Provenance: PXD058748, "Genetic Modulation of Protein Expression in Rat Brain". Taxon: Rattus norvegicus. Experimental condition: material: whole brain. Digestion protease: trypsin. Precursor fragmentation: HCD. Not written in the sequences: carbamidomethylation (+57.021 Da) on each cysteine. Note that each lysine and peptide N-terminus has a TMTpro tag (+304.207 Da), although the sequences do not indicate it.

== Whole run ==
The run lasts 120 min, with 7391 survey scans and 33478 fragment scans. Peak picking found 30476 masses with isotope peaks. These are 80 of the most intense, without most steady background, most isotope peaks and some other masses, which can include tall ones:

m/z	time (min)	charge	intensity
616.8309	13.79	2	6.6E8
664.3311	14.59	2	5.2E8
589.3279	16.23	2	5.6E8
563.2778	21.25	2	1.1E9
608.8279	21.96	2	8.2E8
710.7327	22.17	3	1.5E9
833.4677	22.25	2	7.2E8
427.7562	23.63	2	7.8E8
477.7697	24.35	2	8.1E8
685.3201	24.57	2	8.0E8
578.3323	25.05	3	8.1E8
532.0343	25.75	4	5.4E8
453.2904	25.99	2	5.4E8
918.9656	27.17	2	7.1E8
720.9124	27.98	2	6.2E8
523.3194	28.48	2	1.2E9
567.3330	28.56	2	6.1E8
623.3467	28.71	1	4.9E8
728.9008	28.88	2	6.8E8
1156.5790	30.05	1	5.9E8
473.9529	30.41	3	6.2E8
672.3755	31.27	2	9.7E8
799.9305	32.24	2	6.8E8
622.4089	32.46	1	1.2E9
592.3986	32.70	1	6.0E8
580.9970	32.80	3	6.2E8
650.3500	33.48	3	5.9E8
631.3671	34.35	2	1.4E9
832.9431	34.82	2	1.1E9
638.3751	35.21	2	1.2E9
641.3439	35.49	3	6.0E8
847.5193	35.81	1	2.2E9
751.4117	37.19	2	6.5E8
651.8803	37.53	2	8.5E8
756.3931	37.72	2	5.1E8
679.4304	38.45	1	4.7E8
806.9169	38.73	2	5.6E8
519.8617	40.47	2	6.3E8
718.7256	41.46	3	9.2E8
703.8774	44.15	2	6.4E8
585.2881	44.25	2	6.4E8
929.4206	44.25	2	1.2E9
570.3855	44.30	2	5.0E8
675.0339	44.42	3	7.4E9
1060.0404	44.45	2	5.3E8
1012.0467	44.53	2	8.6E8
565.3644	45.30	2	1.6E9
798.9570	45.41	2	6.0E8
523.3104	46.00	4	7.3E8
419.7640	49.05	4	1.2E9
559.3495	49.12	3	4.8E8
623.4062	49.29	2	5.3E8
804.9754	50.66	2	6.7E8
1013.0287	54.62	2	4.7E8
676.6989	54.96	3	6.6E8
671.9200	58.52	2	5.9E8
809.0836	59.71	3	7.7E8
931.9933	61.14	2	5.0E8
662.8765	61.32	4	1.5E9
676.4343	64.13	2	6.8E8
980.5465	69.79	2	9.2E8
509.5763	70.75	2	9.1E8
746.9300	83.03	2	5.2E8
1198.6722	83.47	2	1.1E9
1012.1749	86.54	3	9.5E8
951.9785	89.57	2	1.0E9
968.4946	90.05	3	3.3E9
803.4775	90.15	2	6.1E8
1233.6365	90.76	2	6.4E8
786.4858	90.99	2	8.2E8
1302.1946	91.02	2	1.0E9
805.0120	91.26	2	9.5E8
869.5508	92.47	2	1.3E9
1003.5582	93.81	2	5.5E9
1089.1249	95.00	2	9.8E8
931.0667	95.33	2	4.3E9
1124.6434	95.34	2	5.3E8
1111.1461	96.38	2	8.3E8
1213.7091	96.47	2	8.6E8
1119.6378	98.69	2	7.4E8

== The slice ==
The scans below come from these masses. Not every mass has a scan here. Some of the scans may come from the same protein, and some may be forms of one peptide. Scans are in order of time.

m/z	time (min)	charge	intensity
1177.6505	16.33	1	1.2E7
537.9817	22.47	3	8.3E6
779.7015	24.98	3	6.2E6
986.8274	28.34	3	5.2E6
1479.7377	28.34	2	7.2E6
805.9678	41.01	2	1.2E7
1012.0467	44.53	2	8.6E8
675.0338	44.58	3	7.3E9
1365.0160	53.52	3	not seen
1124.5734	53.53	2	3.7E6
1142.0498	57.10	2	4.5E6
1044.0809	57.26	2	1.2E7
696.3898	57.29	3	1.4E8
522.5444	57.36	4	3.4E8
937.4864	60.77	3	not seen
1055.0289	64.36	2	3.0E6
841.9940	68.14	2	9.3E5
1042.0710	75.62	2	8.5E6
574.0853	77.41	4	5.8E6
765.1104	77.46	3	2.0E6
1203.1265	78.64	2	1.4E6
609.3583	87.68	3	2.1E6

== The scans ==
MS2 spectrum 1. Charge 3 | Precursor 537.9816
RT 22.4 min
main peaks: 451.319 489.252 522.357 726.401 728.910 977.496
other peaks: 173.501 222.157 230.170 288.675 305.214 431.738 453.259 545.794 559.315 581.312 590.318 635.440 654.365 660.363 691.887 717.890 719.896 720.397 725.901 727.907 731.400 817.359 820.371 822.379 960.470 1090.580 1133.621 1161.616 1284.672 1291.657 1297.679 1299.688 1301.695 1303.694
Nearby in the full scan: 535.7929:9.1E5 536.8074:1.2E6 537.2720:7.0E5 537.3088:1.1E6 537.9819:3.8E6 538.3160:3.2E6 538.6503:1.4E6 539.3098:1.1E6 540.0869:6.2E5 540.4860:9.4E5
Interpretation: RDTANDLAK
Certainty: near certain
From: Potassium channel tetramerization domain containing 16 (Kctd16, A0ABK0M5I7)
Fragment assignments:
288.675,b_2^2
305.214,whole tag
431.738,b_5^2
451.319,y_1
489.252,b_6^2
522.357,y_2
545.794,b_7^2
559.315,b_2-NH3
581.312,b_8^2
635.440,y_3
660.363,b_3-NH3
731.400,b_4-NH3
960.470,b_6-NH3
977.496,b_6
1090.580,b_7
1133.621,y_8-H2O
1161.616,b_8

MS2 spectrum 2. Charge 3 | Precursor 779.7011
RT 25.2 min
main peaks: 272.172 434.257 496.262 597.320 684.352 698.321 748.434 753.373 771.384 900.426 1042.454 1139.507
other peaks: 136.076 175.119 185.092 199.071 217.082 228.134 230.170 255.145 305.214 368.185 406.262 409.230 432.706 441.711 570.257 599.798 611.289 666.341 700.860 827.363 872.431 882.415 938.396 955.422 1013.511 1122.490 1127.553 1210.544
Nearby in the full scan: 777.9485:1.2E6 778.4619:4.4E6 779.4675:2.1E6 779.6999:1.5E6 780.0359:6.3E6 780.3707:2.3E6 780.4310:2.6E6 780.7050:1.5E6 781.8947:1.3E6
Interpretation: EYSSELNAPSQESDSHPR
Certainty: near certain
From: RNA-binding protein 25 (Rbm25, A0A8I6GMR5)
Fragment assignments:
136.076,imm. Y
175.119,y_1
185.092,internal-PS
199.071,internal-SE-H2O
217.082,internal-SE
228.134,internal-LN
255.145,y_2-NH3
272.172,y_2
305.214,whole tag
406.262,a_1
409.230,y_3
434.257,b_1
496.262,y_4
570.257,y_10^2
597.320,b_2
611.289,y_5
666.341,b_3-H2O
684.352,b_3
698.321,y_6
753.373,b_4-H2O
771.384,b_4
827.363,y_7
872.431,a_5
882.415,b_5-H2O
900.426,b_5
938.396,y_8-NH3
955.422,y_8
1013.511,b_6
1042.454,y_9
1122.490,y_10-NH3
1127.553,b_7
1139.507,y_10
1210.544,y_11

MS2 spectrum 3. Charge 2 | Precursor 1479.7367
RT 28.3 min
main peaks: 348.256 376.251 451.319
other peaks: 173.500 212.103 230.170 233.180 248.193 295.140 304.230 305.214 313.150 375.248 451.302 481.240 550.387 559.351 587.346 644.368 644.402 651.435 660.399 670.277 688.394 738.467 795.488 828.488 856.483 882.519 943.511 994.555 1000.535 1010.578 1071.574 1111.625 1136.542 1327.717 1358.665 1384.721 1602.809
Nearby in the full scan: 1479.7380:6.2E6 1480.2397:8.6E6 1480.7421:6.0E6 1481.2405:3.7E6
Interpretation: APNTPASGANGDGSMSQTQSGSTVK
Certainty: near certain
From: Protease 1 (P15636, Achromobacter lyticus), a common contaminant
Fragment assignments:
212.103,internal-PN
295.140,internal-PNT-H2O
305.214,whole tag
313.150,internal-PNT
348.256,a_1
376.251,b_1
451.319,y_1
481.240,internal-PNTPA
550.387,y_2
559.351,a_3
587.346,b_3
651.435,y_3
660.399,a_4
688.394,b_4
738.467,y_4
795.488,y_5
828.488,a_6
856.483,b_6
882.519,y_6
943.511,b_7
1000.535,b_8
1010.578,y_7
1071.574,b_9
1111.625,y_8

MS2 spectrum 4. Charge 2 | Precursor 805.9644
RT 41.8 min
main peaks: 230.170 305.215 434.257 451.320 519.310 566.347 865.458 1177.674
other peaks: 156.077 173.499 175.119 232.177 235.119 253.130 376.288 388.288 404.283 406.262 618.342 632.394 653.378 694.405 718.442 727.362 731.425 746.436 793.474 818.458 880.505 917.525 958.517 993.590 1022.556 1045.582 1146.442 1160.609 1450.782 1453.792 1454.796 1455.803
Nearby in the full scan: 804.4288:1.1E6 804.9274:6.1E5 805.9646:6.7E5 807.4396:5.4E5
Interpretation: EPSLSVQDK
Certainty: near certain
From: CRACD like (Cracdl, A0A8I6AQQ3)
Fragment assignments:
305.215,whole tag
406.262,a_1
434.257,b_1
451.320,y_1
566.347,y_2
618.342,b_3
694.405,y_3
731.425,b_4
793.474,y_4
818.458,b_5
880.505,y_5
917.525,b_6
993.590,y_6
1045.582,b_7
1160.609,b_8
1177.674,y_8

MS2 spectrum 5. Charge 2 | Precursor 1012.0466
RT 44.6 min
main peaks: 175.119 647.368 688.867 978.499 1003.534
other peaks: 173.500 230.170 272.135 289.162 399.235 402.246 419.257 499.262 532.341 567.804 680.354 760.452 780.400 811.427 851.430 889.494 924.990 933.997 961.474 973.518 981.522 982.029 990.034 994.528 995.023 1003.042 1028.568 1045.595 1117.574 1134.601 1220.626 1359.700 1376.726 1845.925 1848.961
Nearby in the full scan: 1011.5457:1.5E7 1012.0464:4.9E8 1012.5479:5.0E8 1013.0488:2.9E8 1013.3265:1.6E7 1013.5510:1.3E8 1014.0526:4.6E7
Interpretation: NLDIERPTYTNLNR
Certainty: near certain
From: Tubulin alpha-1B chain (Tuba1b, Q6P9V9) (or a close relative)
Fragment assignments:
175.119,y_1
272.135,y_2-NH3
289.162,y_2
399.235,internal-IER
402.246,y_3
419.257,b_1
499.262,y_4-NH3
532.341,b_2
567.804,y_9^2
647.368,b_3
680.354,y_11-NH3^2
688.867,y_11^2
760.452,b_4
780.400,y_6
811.427,b_11^2
889.494,b_5
924.990,b_13^2
961.474,y_8-NH3
978.499,y_8
1003.042,precursor-H2O^2
1003.534,precursor-NH3^2
1028.568,b_6-NH3
1045.595,b_6
1117.574,y_9-NH3
1134.601,y_9
1359.700,y_11-NH3
1376.726,y_11
1848.961,b_13

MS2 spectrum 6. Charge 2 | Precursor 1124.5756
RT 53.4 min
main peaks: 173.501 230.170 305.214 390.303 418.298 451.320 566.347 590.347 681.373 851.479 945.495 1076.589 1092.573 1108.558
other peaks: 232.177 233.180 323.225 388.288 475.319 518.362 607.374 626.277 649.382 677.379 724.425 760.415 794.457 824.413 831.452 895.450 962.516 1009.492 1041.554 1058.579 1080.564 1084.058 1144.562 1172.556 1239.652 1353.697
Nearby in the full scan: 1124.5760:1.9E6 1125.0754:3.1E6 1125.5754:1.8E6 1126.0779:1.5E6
Interpretation: LGDSM[+15.9949]ANYPQGLDDK
Certainty: near certain
From: Neuritin (Nrn1, O08957)
Fragment assignments:
305.214,whole tag
390.303,a_1
418.298,b_1
451.320,y_1
475.319,b_2
566.347,y_2
590.347,b_3
626.277,internal-PQGLDD
649.382,a_4
677.379,b_4
681.373,y_3
760.415,b_5-CH4SO
794.457,y_4
824.413,b_5
831.452,b_6-CH4SO
851.479,y_5
895.450,b_6
945.495,b_7-CH4SO
962.516,y_6-NH3
1009.492,b_7
1058.579,y_7-H2O
1076.589,y_7
1092.573,precursor-CH4SO^2
1108.558,b_8-CH4SO
1144.562,a_8
1172.556,b_8
1239.652,y_8
1353.697,y_9

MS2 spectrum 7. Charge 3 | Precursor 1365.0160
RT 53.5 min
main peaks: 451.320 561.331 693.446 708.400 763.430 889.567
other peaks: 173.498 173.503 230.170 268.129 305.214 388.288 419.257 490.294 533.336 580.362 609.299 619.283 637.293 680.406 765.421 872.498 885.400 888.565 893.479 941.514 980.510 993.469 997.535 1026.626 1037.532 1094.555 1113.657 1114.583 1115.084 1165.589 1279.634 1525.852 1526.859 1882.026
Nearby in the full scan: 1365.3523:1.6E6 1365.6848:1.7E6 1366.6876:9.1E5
Interpretation: NAAFGQSGGANSDSNSVGSAQPTSAPSVESHPVLEK
Certainty: near certain
From: YTH domain-containing family protein (Ythdf1, F7F2Q6)
Fragment assignments:
305.214,whole tag
419.257,b_1
451.320,y_1
490.294,b_2
533.336,a_3
561.331,b_3
580.362,y_2
637.293,internal-PSVESH
680.406,a_4
693.446,y_3
708.400,b_4
763.430,y_11^2
765.421,b_5
889.567,y_5
893.479,b_6
941.514,y_15^2
980.510,b_7
1026.626,y_6
1037.532,b_8
1094.555,b_9
1113.657,y_7
1165.589,b_10
1279.634,b_11
1525.852,y_11
1526.859,y_11 isotope
1882.026,y_15

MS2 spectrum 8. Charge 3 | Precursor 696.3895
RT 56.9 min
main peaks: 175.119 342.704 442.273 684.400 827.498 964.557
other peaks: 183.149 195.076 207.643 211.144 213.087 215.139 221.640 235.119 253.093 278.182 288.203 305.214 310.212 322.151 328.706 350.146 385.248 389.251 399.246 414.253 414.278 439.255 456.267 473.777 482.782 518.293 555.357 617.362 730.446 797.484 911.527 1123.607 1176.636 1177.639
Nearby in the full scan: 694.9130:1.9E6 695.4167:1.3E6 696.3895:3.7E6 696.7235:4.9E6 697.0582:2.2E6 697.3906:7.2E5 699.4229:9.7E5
Interpretation: HLEINPDHPIVETLR
Certainty: near certain
From: Heat shock protein HSP 90-beta (Hsp90ab1, P34058)
Fragment assignments:
175.119,y_1
183.149,internal-PI-CO
211.144,internal-PI
213.087,internal-PD
215.139,internal-TL
221.640,b_1^2
235.119,internal-HP
253.093,internal-DH
278.182,b_2^2
288.203,y_2
305.214,whole tag
310.212,internal-PIV
342.704,b_3^2
350.146,internal-PDH
389.251,y_3
399.246,b_4^2
414.253,y_7^2
414.278,a_1
439.255,internal-PIVE
442.273,b_1
456.267,b_5^2
473.777,y_8-H2O^2
482.782,y_8^2
518.293,y_4
555.357,b_2
617.362,y_5
684.400,b_3
730.446,y_6
797.484,b_4
827.498,y_7
911.527,b_5
964.557,y_8
1123.607,b_7
1176.636,y_10
1177.639,y_10 isotope

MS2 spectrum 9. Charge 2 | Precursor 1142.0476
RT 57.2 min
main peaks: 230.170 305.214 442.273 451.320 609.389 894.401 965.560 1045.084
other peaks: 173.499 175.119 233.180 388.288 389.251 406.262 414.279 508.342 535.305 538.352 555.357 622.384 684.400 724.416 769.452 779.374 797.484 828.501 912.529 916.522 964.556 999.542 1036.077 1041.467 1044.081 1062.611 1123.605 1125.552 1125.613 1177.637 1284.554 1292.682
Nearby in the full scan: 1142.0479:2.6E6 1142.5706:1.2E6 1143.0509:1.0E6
Interpretation: TEEDDFQDFQDASK
Certainty: near certain
From: Synergin gamma (Synrg, Q9JKC9)
Fragment assignments:
305.214,whole tag
406.262,b_1
451.320,y_1
535.305,b_2
538.352,y_2
609.389,y_3
724.416,y_4
779.374,b_4
894.401,b_5
999.542,y_6
1041.467,b_6
1284.554,b_8

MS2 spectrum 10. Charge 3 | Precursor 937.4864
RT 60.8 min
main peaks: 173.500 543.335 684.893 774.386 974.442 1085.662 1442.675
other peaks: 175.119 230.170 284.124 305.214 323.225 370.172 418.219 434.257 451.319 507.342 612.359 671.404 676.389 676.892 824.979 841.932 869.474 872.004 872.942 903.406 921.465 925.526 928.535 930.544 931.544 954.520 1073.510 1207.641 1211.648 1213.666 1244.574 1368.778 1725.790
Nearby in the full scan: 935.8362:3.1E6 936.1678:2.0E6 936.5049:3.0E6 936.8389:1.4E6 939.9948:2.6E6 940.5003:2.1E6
Interpretation: SRPVILDPADPTGNVAGGNQEGWR
Certainty: very likely
From: 2'-5'-oligoadenylate synthase 1A (Oas1a, Q05961)
Fragment assignments:
175.119,y_1
284.124,internal-DPA
305.214,whole tag
370.172,internal-PTGN
418.219,y_3
543.335,b_7^2
684.893,b_10^2
869.474,b_14^2
903.406,y_8
954.520,b_16^2
974.442,y_9
1073.510,y_10
1085.662,b_7
1244.574,y_12
1368.778,b_10
1442.675,y_14
1725.790,y_17

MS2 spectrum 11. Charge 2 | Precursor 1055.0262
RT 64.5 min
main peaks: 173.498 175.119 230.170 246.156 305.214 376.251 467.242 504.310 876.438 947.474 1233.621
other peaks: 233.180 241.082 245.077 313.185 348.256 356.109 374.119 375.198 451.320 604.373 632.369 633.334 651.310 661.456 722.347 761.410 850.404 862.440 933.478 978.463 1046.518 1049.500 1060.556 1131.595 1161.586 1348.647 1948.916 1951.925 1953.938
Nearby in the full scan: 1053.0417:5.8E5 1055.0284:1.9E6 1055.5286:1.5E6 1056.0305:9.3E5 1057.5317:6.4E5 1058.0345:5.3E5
Interpretation: AQQEDALAQQAFEEAR
Certainty: near certain
From: Core-binding factor subunit beta (Cbfb, A6IYM1)
Fragment assignments:
175.119,y_1
245.077,internal-ED
246.156,y_2
305.214,whole tag
313.185,internal-LAQ
348.256,a_1
375.198,y_3
376.251,b_1
504.310,b_2
604.373,a_3
632.369,b_3
651.310,y_5
722.347,y_6
761.410,b_4
850.404,y_7
876.438,b_5
947.474,b_6
978.463,y_8
1046.518,precursor-NH3^2
1049.500,y_9
1060.556,b_7
1131.595,b_8
1233.621,y_11
1348.647,y_12
Likely interfering peptide: APCTQALDLAEEDEED (2+, m/z 1055.47): b_3 633.334, b_5 862.440, b_6 933.478, b_8 1161.586

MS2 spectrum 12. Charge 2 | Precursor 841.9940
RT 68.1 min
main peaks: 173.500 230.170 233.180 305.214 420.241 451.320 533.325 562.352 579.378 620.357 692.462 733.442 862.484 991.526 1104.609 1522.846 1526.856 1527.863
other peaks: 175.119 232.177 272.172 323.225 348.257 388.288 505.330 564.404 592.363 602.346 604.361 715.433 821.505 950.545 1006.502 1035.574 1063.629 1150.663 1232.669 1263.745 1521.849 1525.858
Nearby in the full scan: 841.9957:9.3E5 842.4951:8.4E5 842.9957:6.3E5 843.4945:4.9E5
Interpretation: DLSLEEIQK
Certainty: near certain
From: Stathmin-2 (Stmn2, P21818) (or a close relative)
Fragment assignments:
305.214,whole tag
420.241,b_1
451.320,y_1
505.330,a_2
533.325,b_2
562.352,y_2-NH3
579.378,y_2
592.363,a_3
602.346,b_3-H2O
620.357,b_3
692.462,y_3
715.433,b_4-H2O
733.442,b_4
821.505,y_4
862.484,b_5
950.545,y_5
991.526,b_6
1063.629,y_6
1104.609,b_7
1150.663,y_7
1232.669,b_8
1263.745,y_8

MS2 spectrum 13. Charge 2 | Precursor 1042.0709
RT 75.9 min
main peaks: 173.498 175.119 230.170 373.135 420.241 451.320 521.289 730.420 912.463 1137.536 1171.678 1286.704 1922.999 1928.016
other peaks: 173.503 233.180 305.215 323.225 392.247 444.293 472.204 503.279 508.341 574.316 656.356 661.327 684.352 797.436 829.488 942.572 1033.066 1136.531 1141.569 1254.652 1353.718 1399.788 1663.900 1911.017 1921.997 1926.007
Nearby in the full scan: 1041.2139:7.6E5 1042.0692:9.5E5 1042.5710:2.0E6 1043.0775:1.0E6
Interpretation: DTYLDTQIVGQTGVIR
Certainty: near certain
From: Transcription elongation factor SPT5 (Supt5h, A0A8I5ZR84)
Fragment assignments:
175.119,y_1
305.215,whole tag
392.247,a_1
420.241,b_1
444.293,y_4
503.279,b_2-H2O
521.289,b_2
656.356,a_3
684.352,b_3
730.420,y_7
797.436,b_4
829.488,y_8
912.463,b_5
942.572,y_9
1033.066,precursor-H2O^2
1141.569,b_7
1171.678,y_11
1254.652,b_8
1286.704,y_12
1353.718,b_9
1399.788,y_13
1663.900,y_15

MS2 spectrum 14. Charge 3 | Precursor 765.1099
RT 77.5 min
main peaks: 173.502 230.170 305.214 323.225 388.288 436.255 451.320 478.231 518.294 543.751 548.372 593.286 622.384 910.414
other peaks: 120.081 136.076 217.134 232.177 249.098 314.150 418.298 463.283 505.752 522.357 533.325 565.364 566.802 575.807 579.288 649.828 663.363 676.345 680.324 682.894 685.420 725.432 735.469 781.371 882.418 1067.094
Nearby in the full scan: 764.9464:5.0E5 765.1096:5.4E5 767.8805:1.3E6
Interpretation: LDHKFDLMYAK
Certainty: near certain
From: Tubulin alpha-1B chain (Tuba1b, Q6P9V9) (or a close relative)
Fragment assignments:
120.081,imm. F
136.076,imm. Y
305.214,whole tag
418.298,b_1
451.320,y_1
522.357,y_2
533.325,b_2
682.894,b_6^2
685.420,y_3

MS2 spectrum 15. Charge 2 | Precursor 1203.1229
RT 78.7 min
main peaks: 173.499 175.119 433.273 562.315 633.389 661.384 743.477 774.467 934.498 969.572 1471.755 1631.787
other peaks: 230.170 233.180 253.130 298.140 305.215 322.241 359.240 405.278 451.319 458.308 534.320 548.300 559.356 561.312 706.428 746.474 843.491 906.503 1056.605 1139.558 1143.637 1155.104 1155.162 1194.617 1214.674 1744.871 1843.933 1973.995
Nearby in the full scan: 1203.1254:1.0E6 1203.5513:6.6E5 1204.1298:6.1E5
Interpretation: QEVICPCASSPEALTVAIR
Certainty: near certain
From: Disco-interacting protein 2 homolog C (Dip2c, D3ZZB0)
Fragment assignments:
175.119,y_1
298.140,internal-PEA
305.215,whole tag
359.240,y_3
405.278,a_1
433.273,b_1
458.308,y_4
534.320,a_2
559.356,y_5
562.315,b_2
633.389,a_3
661.384,b_3
743.477,y_7
746.474,a_4
774.467,b_4
906.503,a_5
934.498,b_5
969.572,y_9
1056.605,y_10
1143.637,y_11
1194.617,precursor-NH3^2
1214.674,y_12
1471.755,y_14
1631.787,y_15
1744.871,y_16
1843.933,y_17

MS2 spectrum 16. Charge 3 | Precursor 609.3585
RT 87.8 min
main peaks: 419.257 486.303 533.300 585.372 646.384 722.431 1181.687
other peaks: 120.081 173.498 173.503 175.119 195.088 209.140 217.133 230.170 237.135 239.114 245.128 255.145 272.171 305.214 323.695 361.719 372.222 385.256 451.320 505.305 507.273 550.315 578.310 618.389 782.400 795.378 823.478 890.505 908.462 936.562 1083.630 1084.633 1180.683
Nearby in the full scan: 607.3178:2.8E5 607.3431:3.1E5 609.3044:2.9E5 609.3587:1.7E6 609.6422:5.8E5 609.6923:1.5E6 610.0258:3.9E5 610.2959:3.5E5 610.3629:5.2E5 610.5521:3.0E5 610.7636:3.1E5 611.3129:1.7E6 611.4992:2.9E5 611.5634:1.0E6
Interpretation: NNLPFLTHVTLPR
Certainty: near certain
From: Lysophosphatidylglycerol acyltransferase 1 (Lpgat1, F1LTX8)
Fragment assignments:
120.081,imm. F
175.119,y_1
209.140,internal-HV-CO
217.133,internal-PF-CO
237.135,internal-HV
239.114,internal-TH
245.128,internal-PF
255.145,y_2-NH3
272.171,y_2
305.214,whole tag
361.719,y_6^2
385.256,y_3
419.257,b_1
486.303,y_4
505.305,a_2
533.300,b_2
585.372,y_5
618.389,a_3
646.384,b_3
722.431,y_6
823.478,y_7
890.505,b_5
936.562,y_8
1083.630,y_9
1084.633,y_9 isotope
1180.683,y_10

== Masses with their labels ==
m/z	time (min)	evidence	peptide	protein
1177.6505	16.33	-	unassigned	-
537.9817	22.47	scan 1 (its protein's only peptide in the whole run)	RDTANDLAK	Kctd16 (rests on one peptide)
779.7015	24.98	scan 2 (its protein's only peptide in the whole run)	EYSSELNAPSQESDSHPR	Rbm25 (rests on one peptide)
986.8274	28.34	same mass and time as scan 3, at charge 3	APNTPASGANGDGSMSQTQSGSTVK	Protease 1 (P15636) of Achromobacter lyticus, a contaminant
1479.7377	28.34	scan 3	APNTPASGANGDGSMSQTQSGSTVK	Protease 1 (P15636) of Achromobacter lyticus, a contaminant
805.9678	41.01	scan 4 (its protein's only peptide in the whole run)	EPSLSVQDK	Cracdl (rests on one peptide)
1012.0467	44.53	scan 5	NLDIERPTYTNLNR	Tuba1b (or a close relative)
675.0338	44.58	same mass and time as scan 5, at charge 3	NLDIERPTYTNLNR	Tuba1b (or a close relative)
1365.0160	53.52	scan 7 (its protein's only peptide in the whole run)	NAAFGQSGGANSDSNSVGSAQPTSAPSVESHPVLEK	Ythdf1 (rests on one peptide)
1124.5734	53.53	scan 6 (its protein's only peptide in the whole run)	LGDSM[+15.9949]ANYPQGLDDK	Nrn1 (rests on one peptide)
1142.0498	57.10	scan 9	TEEDDFQDFQDASK	Synrg
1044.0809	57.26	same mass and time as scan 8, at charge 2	HLEINPDHPIVETLR	Hsp90ab1
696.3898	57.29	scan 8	HLEINPDHPIVETLR	Hsp90ab1
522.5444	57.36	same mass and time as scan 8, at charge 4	HLEINPDHPIVETLR	Hsp90ab1
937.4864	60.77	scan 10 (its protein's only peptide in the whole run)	SRPVILDPADPTGNVAGGNQEGWR	Oas1a (rests on one peptide)
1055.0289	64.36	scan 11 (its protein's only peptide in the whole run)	AQQEDALAQQAFEEAR	Cbfb (rests on one peptide)
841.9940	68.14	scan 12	DLSLEEIQK	Stmn2 (or a close relative)
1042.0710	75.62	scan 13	DTYLDTQIVGQTGVIR	Supt5h
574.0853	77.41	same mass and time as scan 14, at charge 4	LDHKFDLMYAK	Tuba1b (or a close relative)
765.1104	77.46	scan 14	LDHKFDLMYAK	Tuba1b (or a close relative)
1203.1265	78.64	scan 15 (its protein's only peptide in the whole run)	QEVICPCASSPEALTVAIR	Dip2c (rests on one peptide)
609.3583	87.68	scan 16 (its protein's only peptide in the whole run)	NNLPFLTHVTLPR	Lpgat1 (rests on one peptide)

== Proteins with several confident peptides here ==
- Scans 5 and 14: 2 peptides of Tubulin alpha-1B chain (Tuba1b, Q6P9V9). These scans cover residues 216-229 and 391-401 of its 451 residues. Each could also come from a close relative.